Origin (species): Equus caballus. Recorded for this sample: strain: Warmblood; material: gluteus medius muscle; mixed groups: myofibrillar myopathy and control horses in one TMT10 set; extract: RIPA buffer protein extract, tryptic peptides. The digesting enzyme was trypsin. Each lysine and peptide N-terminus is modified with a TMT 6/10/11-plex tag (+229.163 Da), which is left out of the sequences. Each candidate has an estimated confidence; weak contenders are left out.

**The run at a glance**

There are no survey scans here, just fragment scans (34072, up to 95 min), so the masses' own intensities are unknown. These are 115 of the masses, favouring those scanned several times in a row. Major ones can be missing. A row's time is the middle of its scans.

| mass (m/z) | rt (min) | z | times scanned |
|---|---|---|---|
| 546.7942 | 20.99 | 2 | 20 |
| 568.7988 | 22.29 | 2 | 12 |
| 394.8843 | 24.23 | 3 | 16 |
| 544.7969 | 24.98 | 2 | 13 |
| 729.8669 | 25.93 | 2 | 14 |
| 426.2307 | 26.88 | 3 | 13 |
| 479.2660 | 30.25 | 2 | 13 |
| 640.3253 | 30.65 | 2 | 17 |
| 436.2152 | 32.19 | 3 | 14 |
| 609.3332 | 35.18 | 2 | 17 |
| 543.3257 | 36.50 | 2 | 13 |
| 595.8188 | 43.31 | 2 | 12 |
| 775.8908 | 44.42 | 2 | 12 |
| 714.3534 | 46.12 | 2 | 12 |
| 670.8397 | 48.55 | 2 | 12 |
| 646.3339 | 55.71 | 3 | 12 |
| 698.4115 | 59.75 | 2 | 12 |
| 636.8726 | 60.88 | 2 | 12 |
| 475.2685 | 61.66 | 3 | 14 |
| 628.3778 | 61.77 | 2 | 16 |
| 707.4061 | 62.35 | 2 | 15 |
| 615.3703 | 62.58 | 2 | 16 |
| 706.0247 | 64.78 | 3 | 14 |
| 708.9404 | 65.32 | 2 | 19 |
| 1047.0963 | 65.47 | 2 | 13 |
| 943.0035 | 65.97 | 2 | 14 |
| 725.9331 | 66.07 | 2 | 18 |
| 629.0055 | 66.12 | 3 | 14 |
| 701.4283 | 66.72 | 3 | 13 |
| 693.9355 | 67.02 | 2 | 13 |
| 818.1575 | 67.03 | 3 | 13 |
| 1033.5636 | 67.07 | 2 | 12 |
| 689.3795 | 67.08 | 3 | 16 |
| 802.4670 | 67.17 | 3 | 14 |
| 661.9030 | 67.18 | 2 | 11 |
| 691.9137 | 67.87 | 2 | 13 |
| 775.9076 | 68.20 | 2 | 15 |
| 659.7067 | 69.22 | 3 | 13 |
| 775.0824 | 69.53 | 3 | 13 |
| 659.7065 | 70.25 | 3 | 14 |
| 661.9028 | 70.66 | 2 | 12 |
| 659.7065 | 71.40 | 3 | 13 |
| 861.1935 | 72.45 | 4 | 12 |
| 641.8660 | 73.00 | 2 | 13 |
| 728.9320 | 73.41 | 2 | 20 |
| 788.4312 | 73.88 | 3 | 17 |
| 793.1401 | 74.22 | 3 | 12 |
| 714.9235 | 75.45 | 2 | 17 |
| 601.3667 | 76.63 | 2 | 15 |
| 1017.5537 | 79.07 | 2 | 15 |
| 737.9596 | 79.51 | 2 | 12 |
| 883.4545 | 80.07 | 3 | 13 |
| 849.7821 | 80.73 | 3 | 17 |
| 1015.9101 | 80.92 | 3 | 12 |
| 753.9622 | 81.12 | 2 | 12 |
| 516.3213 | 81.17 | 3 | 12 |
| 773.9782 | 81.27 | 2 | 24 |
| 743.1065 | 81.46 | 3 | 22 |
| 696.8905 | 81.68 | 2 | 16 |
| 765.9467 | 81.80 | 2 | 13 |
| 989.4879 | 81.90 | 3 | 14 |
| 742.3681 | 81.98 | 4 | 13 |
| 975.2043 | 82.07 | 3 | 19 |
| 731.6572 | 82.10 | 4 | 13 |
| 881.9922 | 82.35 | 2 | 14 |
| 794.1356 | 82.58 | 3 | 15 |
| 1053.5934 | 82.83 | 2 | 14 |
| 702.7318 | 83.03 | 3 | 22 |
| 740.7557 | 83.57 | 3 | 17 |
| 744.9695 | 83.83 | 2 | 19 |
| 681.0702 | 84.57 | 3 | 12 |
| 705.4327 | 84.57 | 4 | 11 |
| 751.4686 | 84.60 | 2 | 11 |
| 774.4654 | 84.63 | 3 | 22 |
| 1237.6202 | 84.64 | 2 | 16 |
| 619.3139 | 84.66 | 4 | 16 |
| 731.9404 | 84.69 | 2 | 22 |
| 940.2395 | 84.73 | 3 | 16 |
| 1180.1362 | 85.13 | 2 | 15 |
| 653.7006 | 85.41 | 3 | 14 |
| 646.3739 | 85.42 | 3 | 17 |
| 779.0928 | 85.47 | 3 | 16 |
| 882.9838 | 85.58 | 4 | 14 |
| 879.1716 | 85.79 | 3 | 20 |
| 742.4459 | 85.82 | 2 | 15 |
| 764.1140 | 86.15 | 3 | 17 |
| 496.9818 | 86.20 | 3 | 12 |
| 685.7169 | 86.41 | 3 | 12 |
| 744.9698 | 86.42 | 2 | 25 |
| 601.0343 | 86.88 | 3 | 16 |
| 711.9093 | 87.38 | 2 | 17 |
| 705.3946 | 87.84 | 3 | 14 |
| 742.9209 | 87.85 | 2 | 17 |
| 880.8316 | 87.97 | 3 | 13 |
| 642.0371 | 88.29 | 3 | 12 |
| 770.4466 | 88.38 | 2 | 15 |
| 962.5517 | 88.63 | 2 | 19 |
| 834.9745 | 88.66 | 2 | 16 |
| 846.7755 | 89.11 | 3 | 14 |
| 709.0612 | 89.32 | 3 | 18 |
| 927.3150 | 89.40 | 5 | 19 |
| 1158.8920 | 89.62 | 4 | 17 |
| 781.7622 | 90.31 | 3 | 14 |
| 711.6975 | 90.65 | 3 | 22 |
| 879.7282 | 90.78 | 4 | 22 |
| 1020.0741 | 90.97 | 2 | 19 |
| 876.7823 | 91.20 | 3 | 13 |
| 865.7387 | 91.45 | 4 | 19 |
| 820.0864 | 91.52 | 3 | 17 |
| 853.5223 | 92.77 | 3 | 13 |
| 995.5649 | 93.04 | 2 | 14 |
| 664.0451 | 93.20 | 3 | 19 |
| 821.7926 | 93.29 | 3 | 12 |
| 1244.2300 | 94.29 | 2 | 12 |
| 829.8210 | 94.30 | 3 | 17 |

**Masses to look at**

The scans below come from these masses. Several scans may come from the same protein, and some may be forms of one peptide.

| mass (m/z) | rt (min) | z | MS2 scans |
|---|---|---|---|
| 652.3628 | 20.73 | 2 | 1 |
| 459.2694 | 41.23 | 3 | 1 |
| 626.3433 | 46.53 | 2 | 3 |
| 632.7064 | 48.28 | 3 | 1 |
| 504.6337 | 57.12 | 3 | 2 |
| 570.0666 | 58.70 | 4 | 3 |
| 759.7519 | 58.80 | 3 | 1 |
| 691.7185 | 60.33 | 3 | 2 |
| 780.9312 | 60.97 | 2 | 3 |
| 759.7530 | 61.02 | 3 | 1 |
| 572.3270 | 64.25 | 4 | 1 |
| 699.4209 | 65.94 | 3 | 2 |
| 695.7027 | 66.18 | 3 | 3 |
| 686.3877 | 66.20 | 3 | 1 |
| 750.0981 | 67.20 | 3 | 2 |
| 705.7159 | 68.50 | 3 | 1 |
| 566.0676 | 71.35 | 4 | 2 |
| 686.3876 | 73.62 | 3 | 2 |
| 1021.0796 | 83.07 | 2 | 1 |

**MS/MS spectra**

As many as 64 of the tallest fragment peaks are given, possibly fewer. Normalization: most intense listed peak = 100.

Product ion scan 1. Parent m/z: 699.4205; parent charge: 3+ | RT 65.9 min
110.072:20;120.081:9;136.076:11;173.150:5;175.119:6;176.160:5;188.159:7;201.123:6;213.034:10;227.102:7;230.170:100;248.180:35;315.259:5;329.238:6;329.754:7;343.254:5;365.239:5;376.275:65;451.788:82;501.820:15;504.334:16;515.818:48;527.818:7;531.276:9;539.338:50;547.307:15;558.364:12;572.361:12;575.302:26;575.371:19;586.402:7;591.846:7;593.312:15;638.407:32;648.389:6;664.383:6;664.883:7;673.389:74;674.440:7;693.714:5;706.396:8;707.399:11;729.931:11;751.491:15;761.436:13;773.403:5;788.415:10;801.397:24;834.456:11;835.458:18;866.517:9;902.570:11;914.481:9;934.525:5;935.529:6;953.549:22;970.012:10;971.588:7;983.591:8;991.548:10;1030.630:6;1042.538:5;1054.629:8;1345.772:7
Fragment matches: 376.275: y1 +K, 539.338: y2 +Y, 638.407: y3 +V, 751.491: y4 +I, 866.517: y5 +D, 953.549: y6 +S, 902.570: b4, 451.788: b4^2, 1030.630: b5 +Q, 515.818: b5^2, 572.361: b6^2 +I, 1345.772: b8 +SD, 673.389: b8^2, 729.931: b9^2 +I, 664.383: b8-18^2, 201.123: internal VT, 136.076: imm. Y, 230.170: intact tag, 664.883: b8-18^2 isotope
Top candidate: KVTDQISDIVYK (0.99)
Likely interfering peptide: EAYLQVGVTTQVAQK, 3+, precursor 698.40. Ions: 504.334: y2, 575.371: y3, 593.312: b3, 674.440: y4, 706.396: b4, 834.456: b5

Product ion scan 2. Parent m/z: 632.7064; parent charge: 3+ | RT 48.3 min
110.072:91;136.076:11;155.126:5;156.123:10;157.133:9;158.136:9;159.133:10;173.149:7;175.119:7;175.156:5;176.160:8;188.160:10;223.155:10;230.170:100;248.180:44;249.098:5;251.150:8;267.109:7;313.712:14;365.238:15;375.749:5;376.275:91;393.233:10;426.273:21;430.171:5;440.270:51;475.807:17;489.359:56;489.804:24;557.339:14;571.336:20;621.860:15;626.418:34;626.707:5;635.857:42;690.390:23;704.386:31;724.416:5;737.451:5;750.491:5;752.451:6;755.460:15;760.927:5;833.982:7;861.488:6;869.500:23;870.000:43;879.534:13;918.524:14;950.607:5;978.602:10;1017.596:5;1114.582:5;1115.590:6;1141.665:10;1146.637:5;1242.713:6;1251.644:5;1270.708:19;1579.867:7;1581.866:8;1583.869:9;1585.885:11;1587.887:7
Fragment matches: 376.275: y1 +K, 489.359: y2 +I, 626.418: y3 +H, 313.712: y3^2, 755.460: y4 +E, 918.524: y5 +Y, 1017.596: y6 +V, 1146.637: y7 +E, 752.451: y8^2 +K, 393.233: b1 +Y, 750.491: b2 +K, 375.749: b2^2, 879.534: b3 +E, 440.270: b3^2, 978.602: b4 +V, 489.804: b4^2, 1141.665: b5 +Y, 571.336: b5^2, 1270.708: b6 +E, 635.857: b6^2, 704.386: b7^2 +H, 760.927: b8^2 +I, 737.451: y4-18, 365.238: a1, 950.607: a4, 1242.713: a6, 626.707: precursor-18^3, 223.155: internal HI-28, 249.098: internal EH-18, 251.150: internal HI, 267.109: internal EH, 430.171: internal YEH, 110.072: imm. H, 136.076: imm. Y, 230.170: intact tag
Top candidate: YKEVYEHIK (0.99)

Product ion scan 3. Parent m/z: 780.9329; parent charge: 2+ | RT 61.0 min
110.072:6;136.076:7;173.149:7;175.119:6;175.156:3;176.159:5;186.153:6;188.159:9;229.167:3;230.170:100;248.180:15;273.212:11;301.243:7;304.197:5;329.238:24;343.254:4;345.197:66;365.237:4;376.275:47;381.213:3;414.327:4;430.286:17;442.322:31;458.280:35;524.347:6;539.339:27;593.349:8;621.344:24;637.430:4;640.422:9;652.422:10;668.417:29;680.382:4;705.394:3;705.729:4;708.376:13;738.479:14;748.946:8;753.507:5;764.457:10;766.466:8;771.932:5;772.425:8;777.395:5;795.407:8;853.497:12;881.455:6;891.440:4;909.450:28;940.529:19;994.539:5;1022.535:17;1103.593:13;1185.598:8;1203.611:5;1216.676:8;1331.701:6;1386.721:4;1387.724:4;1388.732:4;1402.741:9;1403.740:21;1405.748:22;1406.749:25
Fragment matches: 376.275: y1 +K, 539.339: y2 +Y, 652.422: y3 +L, 766.466: y4 +N, 853.497: y5 +S, 940.529: y6 +S, 1103.593: y7 +Y, 1216.676: y8 +L, 345.197: b1 +D, 458.280: b2 +L, 621.344: b3 +Y, 708.376: b4 +S, 795.407: b5 +S, 909.450: b6 +N, 1022.535: b7 +L, 1185.598: b8 +Y, 777.395: b5-18, 891.440: b6-18, 430.286: a2, 593.349: a3, 680.382: a4, 881.455: a6, 994.539: a7, 771.932: precursor-18^2, 772.425: precursor-17^2, 136.076: imm. Y, 230.170: intact tag
Top candidate: DLYSSNLYK (0.99)

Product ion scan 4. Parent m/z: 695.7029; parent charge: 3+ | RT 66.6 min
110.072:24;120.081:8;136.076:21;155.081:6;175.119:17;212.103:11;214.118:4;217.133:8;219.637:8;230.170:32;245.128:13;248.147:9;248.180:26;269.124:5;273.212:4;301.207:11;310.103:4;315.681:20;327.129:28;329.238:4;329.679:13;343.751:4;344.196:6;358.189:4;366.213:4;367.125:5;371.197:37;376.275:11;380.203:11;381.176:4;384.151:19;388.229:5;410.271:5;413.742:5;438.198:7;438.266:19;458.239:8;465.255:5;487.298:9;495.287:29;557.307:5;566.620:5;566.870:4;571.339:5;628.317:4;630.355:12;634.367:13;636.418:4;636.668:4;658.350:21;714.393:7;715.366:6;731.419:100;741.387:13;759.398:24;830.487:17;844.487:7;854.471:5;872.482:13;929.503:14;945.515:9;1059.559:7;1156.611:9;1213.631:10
Fragment matches: 175.119: y1 +R, 388.229: y3 +NV, 487.298: y4 +V, 634.367: y5 +F, 731.419: y6 +P, 366.213: y6^2, 830.487: y7 +V, 945.515: y8 +D, 1059.559: y9 +N, 1156.611: y10 +P, 1213.631: y11 +G, 301.207: b1 +A, 438.266: b2 +H, 219.637: b2^2, 495.287: b3 +G, 248.147: b3^2, 658.350: b4 +Y, 329.679: b4^2, 759.398: b5 +T, 380.203: b5^2, 872.482: b6 +L, 929.503: b7 +G, 465.255: b7^2, 628.317: b10^2 +PND, 741.387: b5-18, 854.471: b6-18, 273.212: a1, 410.271: a2, 630.355: a4, 844.487: a6, 155.081: internal GP, 212.103: internal PN, 214.118: internal VN, 217.133: internal PF-28, 245.128: internal PF, 269.124: internal GPN, 327.129: internal PND, 344.196: internal VPF, 384.151: internal GPND, 458.239: internal PFVN, 557.307: internal PFVNV, 110.072: imm. H, 120.081: imm. F, 136.076: imm. Y, 230.170: intact tag
Top candidate: AHGYTLGPNDVPFVNVR (0.99)

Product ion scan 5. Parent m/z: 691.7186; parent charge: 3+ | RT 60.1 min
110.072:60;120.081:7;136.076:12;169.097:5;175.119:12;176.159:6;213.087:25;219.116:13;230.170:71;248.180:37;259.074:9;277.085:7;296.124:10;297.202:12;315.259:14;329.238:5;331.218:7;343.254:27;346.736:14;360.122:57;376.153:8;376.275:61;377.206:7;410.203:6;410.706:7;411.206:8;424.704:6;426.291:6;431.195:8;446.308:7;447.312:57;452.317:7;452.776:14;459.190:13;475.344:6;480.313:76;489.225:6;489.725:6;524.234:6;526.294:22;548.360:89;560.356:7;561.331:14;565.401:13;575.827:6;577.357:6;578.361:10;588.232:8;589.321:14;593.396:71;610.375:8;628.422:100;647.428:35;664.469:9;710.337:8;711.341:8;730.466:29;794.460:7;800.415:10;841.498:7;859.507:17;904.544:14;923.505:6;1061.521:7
Fragment matches: 376.275: y1 +K, 447.312: y2 +A, 548.360: y3 +T, 647.428: y4 +V, 794.460: y5 +M(ox), 923.505: y6 +E, 343.254: b1 +I, 480.313: b2 +H, 593.396: b3 +I, 297.202: b3^2, 346.736: b4^2 +V, 904.544: b6 +PD, 452.776: b6^2, 526.294: b7^2 +M(ox), 575.827: b8^2 +V, 730.466: y5-64, 859.507: y6-64, 315.259: a1, 452.317: a2, 565.401: a3, 213.087: internal PD, 259.074: internal EM(ox)-18, 277.085: internal EM(ox), 360.122: internal PDM(ox), 376.153: internal M(ox)VE, 459.190: internal VPDM(ox), 588.232: internal PDM(ox)VE, 110.072: imm. H, 230.170: intact tag
Top candidate: IHIVPDM(ox)VEM(ox)VTAK (0.99)

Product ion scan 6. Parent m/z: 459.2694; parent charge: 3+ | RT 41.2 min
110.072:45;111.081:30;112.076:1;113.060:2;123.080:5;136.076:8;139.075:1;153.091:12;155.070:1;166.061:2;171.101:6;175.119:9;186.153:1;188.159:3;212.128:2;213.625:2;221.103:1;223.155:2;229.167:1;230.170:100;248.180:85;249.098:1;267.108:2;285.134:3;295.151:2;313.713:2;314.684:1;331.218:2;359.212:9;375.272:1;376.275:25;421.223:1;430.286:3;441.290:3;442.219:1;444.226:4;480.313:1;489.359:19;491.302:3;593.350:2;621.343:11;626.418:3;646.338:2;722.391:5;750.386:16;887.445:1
Compared with scan 2, the neutral mass is about 520.31 Da lighter. Recurring here: scan 2's y1, y2, y3 and y3^2. Moved by the same mass, divided by the ion's charge: scan 2's b5 to 621.343 (b3 here), b6 to 750.386 (b4 here), b7^2 to 444.226 (b5^2 here).
Fragment matches: 376.275: y1 +K, 489.359: y2 +I, 626.418: y3 +H, 313.713: y3^2, 359.212: b1 +E, 621.343: b3 +VY, 750.386: b4 +E, 887.445: b5 +H, 444.226: b5^2, 331.218: a1, 430.286: a2, 593.350: a3, 722.391: a4, 110.072: imm. H, 136.076: imm. Y, 230.170: intact tag
Top candidate: EVYEHIK (0.99)

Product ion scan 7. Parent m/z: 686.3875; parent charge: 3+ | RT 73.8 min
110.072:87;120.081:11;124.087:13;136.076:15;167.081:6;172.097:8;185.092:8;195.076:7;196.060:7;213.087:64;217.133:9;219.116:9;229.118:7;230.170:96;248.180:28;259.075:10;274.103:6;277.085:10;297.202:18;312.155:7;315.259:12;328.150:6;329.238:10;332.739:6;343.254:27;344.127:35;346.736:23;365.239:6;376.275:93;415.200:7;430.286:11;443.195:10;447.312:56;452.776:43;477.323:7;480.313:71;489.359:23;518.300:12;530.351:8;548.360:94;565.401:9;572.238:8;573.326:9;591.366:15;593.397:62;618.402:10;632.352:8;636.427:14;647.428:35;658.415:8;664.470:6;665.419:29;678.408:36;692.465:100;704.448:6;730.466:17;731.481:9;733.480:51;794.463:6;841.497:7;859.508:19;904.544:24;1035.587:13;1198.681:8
Compared with scan 5, this peptide measures about 15.99 Da lighter. The peaks in common include scan 5's b4^2, b6, b6^2, y1, y2, y3, y4 and y5. Moved by the same mass, divided by the ion's charge: that scan's b7^2 to 518.300.
Fragment matches: 376.275: y1 +K, 447.312: y2 +A, 548.360: y3 +T, 647.428: y4 +V, 794.463: y5 +M(ox), 343.254: b1 +I, 480.313: b2 +H, 593.397: b3 +I, 297.202: b3^2, 692.465: b4 +V, 346.736: b4^2, 904.544: b6 +PD, 452.776: b6^2, 1035.587: b7 +M, 518.300: b7^2, 632.352: b9^2 +VE, 430.286: y2-17, 530.351: y3-18, 730.466: y5-64, 859.508: y6-64, 315.259: a1, 565.401: a3, 664.470: a4, 185.092: internal PD-28, 213.087: internal PD, 229.118: internal VE, 259.075: internal EM(ox)-18, 277.085: internal EM(ox), 312.155: internal VPD, 344.127: internal PDM, 443.195: internal VPDM, 572.238: internal PDMVE, 110.072: imm. H, 230.170: intact tag
Top candidate: IHIVPDMVEM(ox)VTAK (0.99)

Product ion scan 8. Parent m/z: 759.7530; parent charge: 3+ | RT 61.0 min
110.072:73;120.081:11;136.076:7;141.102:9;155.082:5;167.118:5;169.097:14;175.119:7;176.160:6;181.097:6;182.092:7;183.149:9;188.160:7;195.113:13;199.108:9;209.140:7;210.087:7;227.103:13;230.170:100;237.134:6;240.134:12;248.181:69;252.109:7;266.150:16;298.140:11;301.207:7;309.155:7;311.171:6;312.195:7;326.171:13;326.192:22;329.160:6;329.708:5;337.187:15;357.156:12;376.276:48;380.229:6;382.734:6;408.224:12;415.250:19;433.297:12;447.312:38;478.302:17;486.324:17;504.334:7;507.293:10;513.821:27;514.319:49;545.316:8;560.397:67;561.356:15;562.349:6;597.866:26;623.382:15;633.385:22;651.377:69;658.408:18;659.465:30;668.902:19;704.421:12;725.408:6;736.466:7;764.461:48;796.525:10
Fragment matches: 376.276: y1 +K, 447.312: y2 +A, 560.397: y3 +L, 659.465: y4 +V, 796.525: y5 +H, 301.207: b1 +A, 415.250: b2 +N, 514.319: b3 +V, 651.377: b4 +H, 326.192: b4^2, 764.461: b5 +I, 382.734: b5^2, 545.316: b8^2 +PID, 486.324: a3, 623.382: a4, 736.466: a5, 209.140: internal VH-28, 237.134: internal VH, 252.109: internal NH, 326.171: internal PID, 110.072: imm. H, 230.170: intact tag
Top candidate: ANVHIPIDM(ox)MNHVLAK (0.50); else ANVHIPIDMM(ox)NHVLAK (0.45)
These differ only in where the modification sits.

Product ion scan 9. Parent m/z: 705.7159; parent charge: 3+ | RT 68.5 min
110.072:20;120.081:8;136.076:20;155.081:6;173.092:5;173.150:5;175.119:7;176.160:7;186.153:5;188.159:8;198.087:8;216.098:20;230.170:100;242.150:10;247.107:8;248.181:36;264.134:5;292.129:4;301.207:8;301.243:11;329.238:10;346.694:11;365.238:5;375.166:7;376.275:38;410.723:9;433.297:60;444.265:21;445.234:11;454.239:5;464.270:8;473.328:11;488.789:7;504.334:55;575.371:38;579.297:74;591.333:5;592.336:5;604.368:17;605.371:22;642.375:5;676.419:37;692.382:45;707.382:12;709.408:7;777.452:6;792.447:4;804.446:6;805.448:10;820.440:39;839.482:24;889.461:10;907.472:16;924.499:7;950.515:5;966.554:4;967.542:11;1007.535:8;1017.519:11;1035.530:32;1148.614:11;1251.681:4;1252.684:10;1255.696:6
Fragment matches: 376.275: y1 +K, 433.297: y2 +G, 504.334: y3 +A, 575.371: y4 +A, 676.419: y5 +T, 839.482: y6 +Y, 967.542: y7 +Q, 301.207: b1 +A, 464.270: b2 +Y, 579.297: b3 +D, 692.382: b4 +L, 820.440: b5 +Q, 907.472: b6 +S, 1035.530: b7 +Q, 1148.614: b8 +I, 950.515: y7-17, 889.461: b6-18, 1017.519: b7-18, 792.447: a5, 1007.535: a7, 155.081: internal TA-18, 173.092: internal TA, 198.087: internal QS-18, 216.098: internal QS, 242.150: internal LQ, 264.134: internal QY-28, 292.129: internal QY, 136.076: imm. Y, 230.170: intact tag
Top candidate: AYDLQSQIQYTAAGK (0.99)

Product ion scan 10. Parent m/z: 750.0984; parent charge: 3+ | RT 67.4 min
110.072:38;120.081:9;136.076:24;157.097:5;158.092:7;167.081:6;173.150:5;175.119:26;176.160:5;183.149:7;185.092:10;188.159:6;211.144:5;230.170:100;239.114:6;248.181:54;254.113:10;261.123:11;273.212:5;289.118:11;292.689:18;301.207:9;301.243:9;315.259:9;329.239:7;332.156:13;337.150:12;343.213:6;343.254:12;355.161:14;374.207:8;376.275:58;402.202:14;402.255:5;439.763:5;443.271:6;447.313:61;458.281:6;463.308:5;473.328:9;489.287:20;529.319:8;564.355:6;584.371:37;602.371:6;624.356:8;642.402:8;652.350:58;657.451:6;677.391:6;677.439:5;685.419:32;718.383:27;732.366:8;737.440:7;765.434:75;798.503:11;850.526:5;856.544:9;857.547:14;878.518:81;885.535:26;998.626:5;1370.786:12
Fragment matches: 376.275: y1 +K, 447.313: y2 +A, 584.371: y3 +H, 292.689: y3^2, 685.419: y4 +T, 343.213: y4^2, 798.503: y5 +L, 885.535: y6 +S, 443.271: y6^2, 998.626: y7 +L, 1370.786: y11, 301.207: b1 +A, 402.255: b2 +T, 489.287: b3 +S, 652.350: b4 +Y, 765.434: b5 +I, 878.518: b6 +L, 273.212: a1, 624.356: a4, 737.440: a5, 850.526: a6, 157.097: internal PS-28, 167.081: internal PS-18, 183.149: internal LP-28, 185.092: internal PS, 211.144: internal LP, 239.114: internal TH, 110.072: imm. H, 136.076: imm. Y, 230.170: intact tag
Top candidate: ATSYILPSSTLSLTHAK (0.99)

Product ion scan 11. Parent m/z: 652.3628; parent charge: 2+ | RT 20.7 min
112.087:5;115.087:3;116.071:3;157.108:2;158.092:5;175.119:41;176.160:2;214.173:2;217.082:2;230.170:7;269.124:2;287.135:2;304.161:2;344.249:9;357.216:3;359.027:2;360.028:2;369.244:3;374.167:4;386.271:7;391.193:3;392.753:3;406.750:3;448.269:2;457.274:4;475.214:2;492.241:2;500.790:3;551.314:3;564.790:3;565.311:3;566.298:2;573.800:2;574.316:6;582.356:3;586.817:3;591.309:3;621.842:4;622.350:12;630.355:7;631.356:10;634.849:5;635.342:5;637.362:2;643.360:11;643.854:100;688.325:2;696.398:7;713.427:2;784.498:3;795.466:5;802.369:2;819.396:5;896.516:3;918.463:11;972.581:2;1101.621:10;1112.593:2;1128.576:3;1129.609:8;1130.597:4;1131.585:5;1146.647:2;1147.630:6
Fragment matches: 175.119: y1 +R, 304.161: y2 +E, 391.193: y3 +S, 492.241: y4 +T, 591.309: y5 +V, 819.396: y7 +NN, 918.463: y8 +V, 386.271: b1 +R, 713.427: b4 +VNN, 357.216: b4^2, 406.750: b5^2 +V, 457.274: b6^2 +T, 500.790: b7^2 +S, 1129.609: b8 +E, 565.311: b8^2, 157.108: y1-18, 158.092: y1-17, 287.135: y2-17, 374.167: y3-17, 475.214: y4-17, 688.325: y6-17, 802.369: y7-17, 582.356: b3-17, 696.398: b4-17, 795.466: b5-17, 896.516: b6-17, 448.269: b6-18^2, 1112.593: b8-17, 1101.621: a8, 643.360: precursor-18^2, 643.854: precursor-17^2, 217.082: internal SE, 112.087: imm. R-17, 230.170: intact tag
Top candidate: RVNNVTSER (0.99)

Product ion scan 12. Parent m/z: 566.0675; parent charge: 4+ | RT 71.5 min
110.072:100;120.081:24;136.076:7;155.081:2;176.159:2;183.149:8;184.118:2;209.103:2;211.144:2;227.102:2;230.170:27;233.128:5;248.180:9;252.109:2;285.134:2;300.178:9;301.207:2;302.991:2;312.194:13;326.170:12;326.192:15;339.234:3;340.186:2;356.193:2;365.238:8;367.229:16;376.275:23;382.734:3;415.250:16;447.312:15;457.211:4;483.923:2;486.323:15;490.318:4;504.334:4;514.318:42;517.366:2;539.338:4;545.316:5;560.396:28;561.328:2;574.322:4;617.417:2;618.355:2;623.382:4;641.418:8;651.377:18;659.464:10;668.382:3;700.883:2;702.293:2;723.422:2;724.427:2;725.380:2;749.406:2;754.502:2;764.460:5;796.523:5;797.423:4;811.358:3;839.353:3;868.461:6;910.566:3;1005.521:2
Fragment matches: 376.275: y1 +K, 447.312: y2 +A, 560.396: y3 +L, 659.464: y4 +V, 796.523: y5 +H, 910.566: y6 +N, 700.883: y10^2, 749.406: y11^2 +P, 301.207: b1 +A, 415.250: b2 +N, 514.318: b3 +V, 651.377: b4 +H, 326.192: b4^2, 764.460: b5 +I, 382.734: b5^2, 545.316: b8^2 +PID, 486.323: a3, 623.382: a4, 183.149: internal IP-28, 211.144: internal IP, 252.109: internal NH, 326.170: internal PID, 457.211: internal PIDM, 702.293: internal PIDMMN, 110.072: imm. H, 230.170: intact tag
Top candidate: ANVHIPIDMMNHVLAK (0.99)

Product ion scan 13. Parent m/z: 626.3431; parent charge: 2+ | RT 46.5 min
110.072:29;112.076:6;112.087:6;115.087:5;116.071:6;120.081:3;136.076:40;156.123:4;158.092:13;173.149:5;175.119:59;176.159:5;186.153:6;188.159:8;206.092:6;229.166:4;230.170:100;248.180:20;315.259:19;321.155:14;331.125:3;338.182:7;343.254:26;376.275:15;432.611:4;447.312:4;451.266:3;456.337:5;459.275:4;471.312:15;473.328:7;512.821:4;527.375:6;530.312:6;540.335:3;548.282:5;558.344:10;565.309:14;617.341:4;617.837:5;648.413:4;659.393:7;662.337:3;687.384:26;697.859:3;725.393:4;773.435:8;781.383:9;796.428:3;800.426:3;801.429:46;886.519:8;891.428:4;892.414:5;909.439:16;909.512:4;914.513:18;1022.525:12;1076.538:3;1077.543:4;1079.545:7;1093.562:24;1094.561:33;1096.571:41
Fragment matches: 175.119: y1 +R, 338.182: y2 +Y, 451.266: y3 +L, 565.309: y4 +N, 781.383: y6 +SE, 909.439: y7 +Q, 343.254: b1 +L, 471.312: b2 +Q, 558.344: b3 +S, 687.384: b4 +E, 801.429: b5 +N, 914.513: b6 +L, 158.092: y1-17, 321.155: y2-17, 548.282: y4-17, 891.428: y7-18, 892.414: y7-17, 540.335: b3-18, 315.259: a1, 659.393: a4, 773.435: a5, 886.519: a6, 617.341: precursor-18^2, 617.837: precursor-17^2, 331.125: internal SEN, 112.087: imm. R-17, 136.076: imm. Y, 230.170: intact tag
Top candidate: LQSENLYR (0.99)

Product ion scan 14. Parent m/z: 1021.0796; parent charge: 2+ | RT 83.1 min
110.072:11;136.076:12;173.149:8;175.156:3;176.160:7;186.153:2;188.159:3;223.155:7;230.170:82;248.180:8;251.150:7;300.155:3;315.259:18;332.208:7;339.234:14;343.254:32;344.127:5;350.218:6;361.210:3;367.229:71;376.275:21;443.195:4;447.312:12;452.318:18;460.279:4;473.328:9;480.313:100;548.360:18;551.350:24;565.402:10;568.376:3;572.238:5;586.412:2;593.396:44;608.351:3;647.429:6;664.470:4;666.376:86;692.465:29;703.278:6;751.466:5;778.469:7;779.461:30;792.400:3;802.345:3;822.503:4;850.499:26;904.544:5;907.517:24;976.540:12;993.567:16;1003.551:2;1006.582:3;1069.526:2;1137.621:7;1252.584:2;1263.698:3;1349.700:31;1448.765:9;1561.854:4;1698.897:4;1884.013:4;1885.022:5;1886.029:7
Against scan 7, the neutral mass is about 16.00 Da lighter. Shared peaks include scan 7's b2, b3, b4, b6, y1, y2, y3 and y4. Moved by the same mass: scan 7's y5 to 778.469.
Fragment matches: 376.275: y1 +K, 447.312: y2 +A, 548.360: y3 +T, 647.429: y4 +V, 778.469: y5 +M, 907.517: y6 +E, 1006.582: y7 +V, 1137.621: y8 +M, 1349.700: y10 +PD, 1448.765: y11 +V, 1561.854: y12 +I, 1698.897: y13 +H, 343.254: b1 +I, 480.313: b2 +H, 593.396: b3 +I, 692.465: b4 +V, 904.544: b6 +PD, 1263.698: b9 +MVE, 315.259: a1, 452.318: a2, 565.402: a3, 664.470: a4, 223.155: internal HI-28, 251.150: internal HI, 344.127: internal PDM, 350.218: internal HIV, 443.195: internal VPDM, 572.238: internal PDMVE, 703.278: internal PDMVEM, 110.072: imm. H, 230.170: intact tag
Top candidate: IHIVPDMVEMVTAK (0.99)

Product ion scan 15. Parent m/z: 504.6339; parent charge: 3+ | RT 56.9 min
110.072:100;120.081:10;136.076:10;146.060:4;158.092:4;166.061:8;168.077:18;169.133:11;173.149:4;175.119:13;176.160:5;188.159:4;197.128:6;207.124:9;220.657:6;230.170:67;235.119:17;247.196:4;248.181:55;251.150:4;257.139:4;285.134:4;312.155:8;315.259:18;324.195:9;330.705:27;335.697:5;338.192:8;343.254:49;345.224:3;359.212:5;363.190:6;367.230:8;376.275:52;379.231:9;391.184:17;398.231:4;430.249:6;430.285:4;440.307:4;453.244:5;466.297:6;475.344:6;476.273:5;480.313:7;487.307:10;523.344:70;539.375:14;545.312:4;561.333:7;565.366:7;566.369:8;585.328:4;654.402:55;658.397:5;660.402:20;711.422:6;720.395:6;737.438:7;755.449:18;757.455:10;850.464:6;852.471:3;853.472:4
Fragment matches: 376.275: y1 +K, 523.344: y2 +F, 660.402: y3 +H, 330.705: y3^2, 757.455: y4 +P, 379.231: y4^2, 585.328: y8^2, 343.254: b1 +L, 440.307: b2 +P, 539.375: b3 +V, 654.402: b4 +D, 755.449: b5 +T, 737.438: b5-18, 315.259: a1, 169.133: internal PV-28, 197.128: internal PV, 207.124: internal PH-28, 235.119: internal PH, 257.139: internal HF-28, 285.134: internal HF, 312.155: internal PVD, 110.072: imm. H, 120.081: imm. F, 230.170: intact tag
Top candidate: LPVDTPHFK (0.99)

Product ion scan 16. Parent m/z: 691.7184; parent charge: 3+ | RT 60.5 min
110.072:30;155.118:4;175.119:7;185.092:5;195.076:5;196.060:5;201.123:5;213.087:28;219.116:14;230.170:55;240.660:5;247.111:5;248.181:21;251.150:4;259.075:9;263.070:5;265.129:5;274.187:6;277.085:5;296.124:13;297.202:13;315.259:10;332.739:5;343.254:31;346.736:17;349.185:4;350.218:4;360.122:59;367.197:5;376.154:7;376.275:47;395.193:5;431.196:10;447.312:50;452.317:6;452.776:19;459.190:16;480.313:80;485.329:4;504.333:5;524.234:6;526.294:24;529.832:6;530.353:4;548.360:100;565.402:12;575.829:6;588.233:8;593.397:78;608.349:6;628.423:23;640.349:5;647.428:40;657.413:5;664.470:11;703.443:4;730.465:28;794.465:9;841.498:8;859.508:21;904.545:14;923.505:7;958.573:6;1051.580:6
Same precursor as scan 5 and at about the same time. Recurring here: that scan's b7^2, b8^2, y1, y2, y3, y4, y5 and y6.
Fragment matches: 376.275: y1 +K, 447.312: y2 +A, 548.360: y3 +T, 647.428: y4 +V, 794.465: y5 +M(ox), 923.505: y6 +E, 343.254: b1 +I, 480.313: b2 +H, 240.660: b2^2, 593.397: b3 +I, 297.202: b3^2, 346.736: b4^2 +V, 904.545: b6 +PD, 452.776: b6^2, 1051.580: b7 +M(ox), 526.294: b7^2, 575.829: b8^2 +V, 640.349: b9^2 +E, 530.353: y3-18, 730.465: y5-64, 859.508: y6-64, 958.573: y7-64, 315.259: a1, 452.317: a2, 565.402: a3, 185.092: internal PD-28, 201.123: internal VT, 213.087: internal PD, 219.116: internal M(ox)V-28, 247.111: internal M(ox)V, 251.150: internal HI, 259.075: internal EM(ox)-18, 263.070: internal DM(ox), 277.085: internal EM(ox), 350.218: internal HIV, 360.122: internal PDM(ox), 376.154: internal M(ox)VE, 459.190: internal VPDM(ox), 588.233: internal PDM(ox)VE, 110.072: imm. H, 230.170: intact tag
Top candidate: IHIVPDM(ox)VEM(ox)VTAK (0.99)

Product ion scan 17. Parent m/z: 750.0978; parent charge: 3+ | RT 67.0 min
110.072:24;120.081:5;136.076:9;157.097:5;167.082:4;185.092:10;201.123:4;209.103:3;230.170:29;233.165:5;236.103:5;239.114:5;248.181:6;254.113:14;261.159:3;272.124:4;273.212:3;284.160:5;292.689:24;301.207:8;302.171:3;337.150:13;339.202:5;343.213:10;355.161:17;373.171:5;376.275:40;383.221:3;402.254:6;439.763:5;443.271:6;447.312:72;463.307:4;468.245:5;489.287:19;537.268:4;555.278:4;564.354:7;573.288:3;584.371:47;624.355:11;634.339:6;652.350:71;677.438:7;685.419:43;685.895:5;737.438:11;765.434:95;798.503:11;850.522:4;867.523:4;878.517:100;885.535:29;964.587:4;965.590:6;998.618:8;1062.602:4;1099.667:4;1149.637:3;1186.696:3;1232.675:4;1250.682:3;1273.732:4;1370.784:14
The same precursor as scan 10 and at about the same time. Recurring here: scan 10's y3^2, y4, y4^2, y5, y6, y6^2, y7 and y11.
Fragment matches: 376.275: y1 +K, 447.312: y2 +A, 584.371: y3 +H, 292.689: y3^2, 685.419: y4 +T, 343.213: y4^2, 798.503: y5 +L, 885.535: y6 +S, 443.271: y6^2, 998.618: y7 +L, 1099.667: y8 +T, 1186.696: y9 +S, 1273.732: y10 +S, 1370.784: y11 +P, 685.895: y11^2, 301.207: b1 +A, 402.254: b2 +T, 489.287: b3 +S, 652.350: b4 +Y, 765.434: b5 +I, 878.517: b6 +L, 1062.602: b8 +PS, 1149.637: b9 +S, 1250.682: b10 +T, 867.523: y6-18, 634.339: b4-18, 1232.675: b10-18, 273.212: a1, 624.355: a4, 737.438: a5, 850.522: a6, 157.097: internal PS-28, 167.082: internal PS-18, 185.092: internal PS, 201.123: internal LS, 209.103: internal HA, 239.114: internal TH, 254.113: internal PSS-18, 272.124: internal PSS, 284.160: internal STL-18, 302.171: internal STL, 373.171: internal PSST, 573.288: internal PSSTLS, 110.072: imm. H, 136.076: imm. Y, 230.170: intact tag
Top candidate: ATSYILPSSTLSLTHAK (0.99)

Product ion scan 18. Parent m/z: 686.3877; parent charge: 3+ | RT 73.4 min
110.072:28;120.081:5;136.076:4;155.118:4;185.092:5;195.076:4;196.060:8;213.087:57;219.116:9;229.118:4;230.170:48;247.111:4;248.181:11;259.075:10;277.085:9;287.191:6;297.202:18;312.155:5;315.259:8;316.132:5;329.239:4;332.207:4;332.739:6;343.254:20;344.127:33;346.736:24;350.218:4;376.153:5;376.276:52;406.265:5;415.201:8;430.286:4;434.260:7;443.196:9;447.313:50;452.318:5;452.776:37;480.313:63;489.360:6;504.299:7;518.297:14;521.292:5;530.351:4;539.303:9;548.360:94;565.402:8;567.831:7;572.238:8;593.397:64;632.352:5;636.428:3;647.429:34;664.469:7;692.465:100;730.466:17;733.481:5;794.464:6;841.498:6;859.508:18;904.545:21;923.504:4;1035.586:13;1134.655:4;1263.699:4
The same precursor as scan 7 and at about the same time. The peaks in common include scan 7's b7, b7^2, b9^2, y1, y2, y3, y4 and y5.
Fragment matches: 376.276: y1 +K, 447.313: y2 +A, 548.360: y3 +T, 647.429: y4 +V, 794.464: y5 +M(ox), 923.504: y6 +E, 343.254: b1 +I, 480.313: b2 +H, 593.397: b3 +I, 297.202: b3^2, 692.465: b4 +V, 346.736: b4^2, 904.545: b6 +PD, 452.776: b6^2, 1035.586: b7 +M, 518.297: b7^2, 1134.655: b8 +V, 567.831: b8^2, 1263.699: b9 +E, 632.352: b9^2, 430.286: y2-17, 530.351: y3-18, 730.466: y5-64, 859.508: y6-64, 315.259: a1, 452.318: a2, 565.402: a3, 664.469: a4, 185.092: internal PD-28, 213.087: internal PD, 219.116: internal M(ox)V-28, 229.118: internal VE, 247.111: internal M(ox)V, 259.075: internal EM(ox)-18, 277.085: internal EM(ox), 312.155: internal VPD, 344.127: internal PDM, 350.218: internal HIV, 376.153: internal VEM(ox), 443.196: internal VPDM, 572.238: internal PDMVE, 110.072: imm. H, 230.170: intact tag
Top candidate: IHIVPDMVEM(ox)VTAK (0.99)

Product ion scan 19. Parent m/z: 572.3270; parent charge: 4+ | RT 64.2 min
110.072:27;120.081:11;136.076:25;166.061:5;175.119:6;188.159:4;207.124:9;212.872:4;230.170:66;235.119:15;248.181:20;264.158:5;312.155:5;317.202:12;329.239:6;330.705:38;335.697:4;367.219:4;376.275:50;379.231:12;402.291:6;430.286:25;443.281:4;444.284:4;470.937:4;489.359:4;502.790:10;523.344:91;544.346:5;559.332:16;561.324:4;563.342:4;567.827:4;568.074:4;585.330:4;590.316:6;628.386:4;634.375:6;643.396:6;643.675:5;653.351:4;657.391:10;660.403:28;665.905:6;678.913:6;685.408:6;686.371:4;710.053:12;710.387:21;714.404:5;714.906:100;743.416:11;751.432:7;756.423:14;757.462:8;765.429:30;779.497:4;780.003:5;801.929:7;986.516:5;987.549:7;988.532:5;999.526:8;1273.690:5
Compared with scan 15, the neutral mass is about 774.40 Da heavier. Recurring here: that scan's y1, y2, y3, y3^2, y4, y4^2 and y8^2.
Fragment matches: 376.275: y1 +K, 523.344: y2 +F, 660.403: y3 +H, 330.705: y3^2, 757.462: y4 +P, 379.231: y4^2, 585.330: y8^2, 317.202: b1 +S, 430.286: b2 +L, 628.386: b4 +PT, 685.408: b5 +G, 502.790: b7^2 +YR, 559.332: b8^2 +L, 657.391: b10^2 +PV, 714.906: b11^2 +D, 765.429: b12^2 +T, 987.549: b7-17, 756.423: b12-18^2, 402.291: a2, 567.827: precursor-18^4, 568.074: precursor-17^4, 207.124: internal PH-28, 235.119: internal PH, 312.155: internal PVD, 110.072: imm. H, 120.081: imm. F, 136.076: imm. Y, 230.170: intact tag
Top candidate: SLPTGYRLPVDTPHFK (0.99)

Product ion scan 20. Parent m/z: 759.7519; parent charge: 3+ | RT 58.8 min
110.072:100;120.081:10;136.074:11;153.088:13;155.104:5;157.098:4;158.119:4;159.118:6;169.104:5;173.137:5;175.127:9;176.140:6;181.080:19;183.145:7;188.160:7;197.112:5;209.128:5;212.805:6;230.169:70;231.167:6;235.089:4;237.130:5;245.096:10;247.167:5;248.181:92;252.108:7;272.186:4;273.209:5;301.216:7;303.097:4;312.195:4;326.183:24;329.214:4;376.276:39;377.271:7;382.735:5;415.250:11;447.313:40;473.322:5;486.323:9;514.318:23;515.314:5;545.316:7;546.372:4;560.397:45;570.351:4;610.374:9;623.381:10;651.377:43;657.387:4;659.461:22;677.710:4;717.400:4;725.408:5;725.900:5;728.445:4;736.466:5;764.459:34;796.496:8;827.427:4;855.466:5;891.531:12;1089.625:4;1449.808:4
Against scan 12, the neutral mass is about 15.99 Da heavier. The peaks in common include scan 12's b4, b5, b5^2, b8^2, y1, y2, y3 and y4.
Fragment matches: 376.276: y1 +K, 447.313: y2 +A, 560.397: y3 +L, 659.461: y4 +V, 415.250: b2 +AN, 514.318: b3 +V, 651.377: b4 +H, 764.459: b5 +I, 382.735: b5^2, 1089.625: b8 +PID, 545.316: b8^2, 272.186: y3-17^2, 1449.808: y11-64, 273.209: a1, 486.323: a3, 623.381: a4, 736.466: a5, 252.108: internal NH, 110.072: imm. H, 230.169: intact tag
Top candidate: ANVHIPIDMM(ox)NHVLAK (0.55); else ANVHIPIDM(ox)MNHVLAK (0.40)
These differ only in where the modification sits.

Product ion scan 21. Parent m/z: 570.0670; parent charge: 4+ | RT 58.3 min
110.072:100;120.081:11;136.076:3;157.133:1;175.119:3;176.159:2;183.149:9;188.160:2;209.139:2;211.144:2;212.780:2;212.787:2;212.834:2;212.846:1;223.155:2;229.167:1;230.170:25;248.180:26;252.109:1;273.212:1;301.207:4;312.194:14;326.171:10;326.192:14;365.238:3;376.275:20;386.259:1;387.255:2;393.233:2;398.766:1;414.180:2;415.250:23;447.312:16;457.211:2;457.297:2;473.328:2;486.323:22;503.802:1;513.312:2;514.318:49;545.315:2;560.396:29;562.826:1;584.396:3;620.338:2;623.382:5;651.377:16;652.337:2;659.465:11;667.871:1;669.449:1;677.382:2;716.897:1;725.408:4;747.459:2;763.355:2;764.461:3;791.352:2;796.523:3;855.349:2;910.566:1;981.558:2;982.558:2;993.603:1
Against scan 12, this peptide measures about 16.00 Da heavier. Shared peaks include that scan's b5, b8^2, y1, y2, y3, y4, y5 and y6.
Fragment matches: 376.275: y1 +K, 447.312: y2 +A, 560.396: y3 +L, 659.465: y4 +V, 796.523: y5 +H, 398.766: y5^2, 910.566: y6 +N, 652.337: y9^2 +DM(ox)M, 301.207: b1 +A, 415.250: b2 +N, 514.318: b3 +V, 651.377: b4 +H, 326.192: b4^2, 764.461: b5 +I, 545.315: b8^2 +PID, 620.338: y9-64^2, 273.212: a1, 387.255: a2, 486.323: a3, 623.382: a4, 183.149: internal IP-28, 211.144: internal IP, 252.109: internal NH, 326.171: internal PID, 110.072: imm. H, 230.170: intact tag
Top candidate: ANVHIPIDM(ox)MNHVLAK (0.55); else ANVHIPIDMM(ox)NHVLAK (0.45)
These differ only in where the modification sits.

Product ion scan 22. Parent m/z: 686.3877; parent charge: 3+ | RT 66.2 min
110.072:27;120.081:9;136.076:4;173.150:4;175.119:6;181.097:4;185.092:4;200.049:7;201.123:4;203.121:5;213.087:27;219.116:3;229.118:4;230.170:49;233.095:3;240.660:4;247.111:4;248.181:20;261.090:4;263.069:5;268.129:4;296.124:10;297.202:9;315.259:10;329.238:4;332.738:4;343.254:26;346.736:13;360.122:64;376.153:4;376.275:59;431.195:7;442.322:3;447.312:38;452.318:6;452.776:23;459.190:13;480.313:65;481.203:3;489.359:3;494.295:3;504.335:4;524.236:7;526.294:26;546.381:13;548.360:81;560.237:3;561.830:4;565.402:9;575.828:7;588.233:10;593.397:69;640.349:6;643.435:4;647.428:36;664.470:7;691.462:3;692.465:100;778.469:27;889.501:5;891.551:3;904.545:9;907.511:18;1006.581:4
Same precursor as scan 18, but 7 min earlier. A modification may sit on another residue here, which would move the fragments between the two sites. Shared peaks include scan 18's b4, b4^2, b6, b6^2, y1, y2, y3 and y4.
Fragment matches: 376.275: y1 +K, 447.312: y2 +A, 548.360: y3 +T, 647.428: y4 +V, 778.469: y5 +M, 907.511: y6 +E, 1006.581: y7 +V, 343.254: b1 +I, 480.313: b2 +H, 240.660: b2^2, 593.397: b3 +I, 297.202: b3^2, 692.465: b4 +V, 346.736: b4^2, 904.545: b6 +PD, 452.776: b6^2, 526.294: b7^2 +M(ox), 575.828: b8^2 +V, 640.349: b9^2 +E, 889.501: y6-18, 315.259: a1, 452.318: a2, 565.402: a3, 664.470: a4, 185.092: internal PD-28, 201.123: internal VT, 213.087: internal PD, 219.116: internal M(ox)V-28, 229.118: internal VE, 233.095: internal EM-28, 247.111: internal M(ox)V, 261.090: internal EM, 263.069: internal DM(ox), 360.122: internal PDM(ox), 376.153: internal M(ox)VE, 459.190: internal VPDM(ox), 588.233: internal PDM(ox)VE, 110.072: imm. H, 230.170: intact tag
Top candidate: IHIVPDM(ox)VEMVTAK (0.99)

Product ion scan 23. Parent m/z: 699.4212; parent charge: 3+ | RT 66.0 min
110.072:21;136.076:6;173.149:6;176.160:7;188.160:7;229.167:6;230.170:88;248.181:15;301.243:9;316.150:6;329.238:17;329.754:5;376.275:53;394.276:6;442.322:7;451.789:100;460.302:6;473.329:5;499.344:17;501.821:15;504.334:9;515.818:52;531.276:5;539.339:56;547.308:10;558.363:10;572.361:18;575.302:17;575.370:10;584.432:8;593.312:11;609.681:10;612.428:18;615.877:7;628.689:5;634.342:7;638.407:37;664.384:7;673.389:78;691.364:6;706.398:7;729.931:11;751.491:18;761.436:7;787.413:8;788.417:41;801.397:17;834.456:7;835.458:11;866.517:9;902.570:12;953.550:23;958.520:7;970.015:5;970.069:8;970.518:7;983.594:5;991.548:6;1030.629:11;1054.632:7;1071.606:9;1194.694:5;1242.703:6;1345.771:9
Same precursor as scan 1 and at about the same time. The peaks in common include that scan's b8^2, b9^2, y1, y2, y3, y4, y5 and y6.
Fragment matches: 376.275: y1 +K, 539.339: y2 +Y, 638.407: y3 +V, 751.491: y4 +I, 866.517: y5 +D, 953.550: y6 +S, 1194.694: y8 +QI, 394.276: b3^2 +KVT, 902.570: b4 +D, 451.789: b4^2, 1030.629: b5 +Q, 515.818: b5^2, 572.361: b6^2 +I, 615.877: b7^2 +S, 1345.771: b8 +D, 673.389: b8^2, 729.931: b9^2 +I, 664.384: b8-18^2, 316.150: internal VTD, 136.076: imm. Y, 230.170: intact tag
Top candidate: KVTDQISDIVYK (0.99)
Likely interfering peptide: EAYLQVGVTTQVAQK, 3+, precursor 698.40. Ions: 504.334: y2, 575.370: y3, 593.312: b3, 706.398: b4, 834.456: b5

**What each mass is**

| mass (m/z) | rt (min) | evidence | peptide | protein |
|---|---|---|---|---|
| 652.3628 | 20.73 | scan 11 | RVNNVTSER | NEB |
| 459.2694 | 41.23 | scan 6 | EVYEHIK | NEB |
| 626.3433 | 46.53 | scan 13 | LQSENLYR | NEB |
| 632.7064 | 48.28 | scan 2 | YKEVYEHIK | NEB |
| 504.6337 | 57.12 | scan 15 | LPVDTPHFK | NEB |
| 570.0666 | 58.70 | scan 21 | ANVHIPIDM(ox)MNHVLAK (site uncertain) | NEB |
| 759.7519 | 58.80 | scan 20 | ANVHIPIDMM(ox)NHVLAK (site uncertain) | NEB |
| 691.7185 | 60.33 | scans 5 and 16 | IHIVPDM(ox)VEM(ox)VTAK | NEB |
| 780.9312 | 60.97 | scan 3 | DLYSSNLYK | NEB |
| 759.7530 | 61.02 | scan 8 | ANVHIPIDM(ox)MNHVLAK (site uncertain) | NEB |
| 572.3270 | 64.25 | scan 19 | SLPTGYRLPVDTPHFK | NEB |
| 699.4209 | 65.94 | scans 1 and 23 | KVTDQISDIVYK | NEB |
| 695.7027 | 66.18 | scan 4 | AHGYTLGPNDVPFVNVR | NEB |
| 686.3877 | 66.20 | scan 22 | IHIVPDM(ox)VEMVTAK | NEB |
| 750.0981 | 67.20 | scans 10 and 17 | ATSYILPSSTLSLTHAK | NEB |
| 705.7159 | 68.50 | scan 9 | AYDLQSQIQYTAAGK | NEB |
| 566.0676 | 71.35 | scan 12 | ANVHIPIDMMNHVLAK | NEB |
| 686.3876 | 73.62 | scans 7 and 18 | IHIVPDMVEM(ox)VTAK | NEB |
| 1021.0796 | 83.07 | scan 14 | IHIVPDMVEMVTAK | NEB |

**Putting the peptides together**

- Scans 1, 2, 3, 4, 5, 6, 7, 8, 9, 10, 11, 12, 13, 14, 15, 16, 17, 18, 19, 20, 21, 22 and 23: 13 peptides of Nebulin (NEB, F6U1P4). These scans cover residues 5753-5768, 5836-5850, 5908-5916, 5924-5940, 6000-6013, 6045-6056, 6155-6162, 6168-6183 and 6197-6231 of its 8067 residues.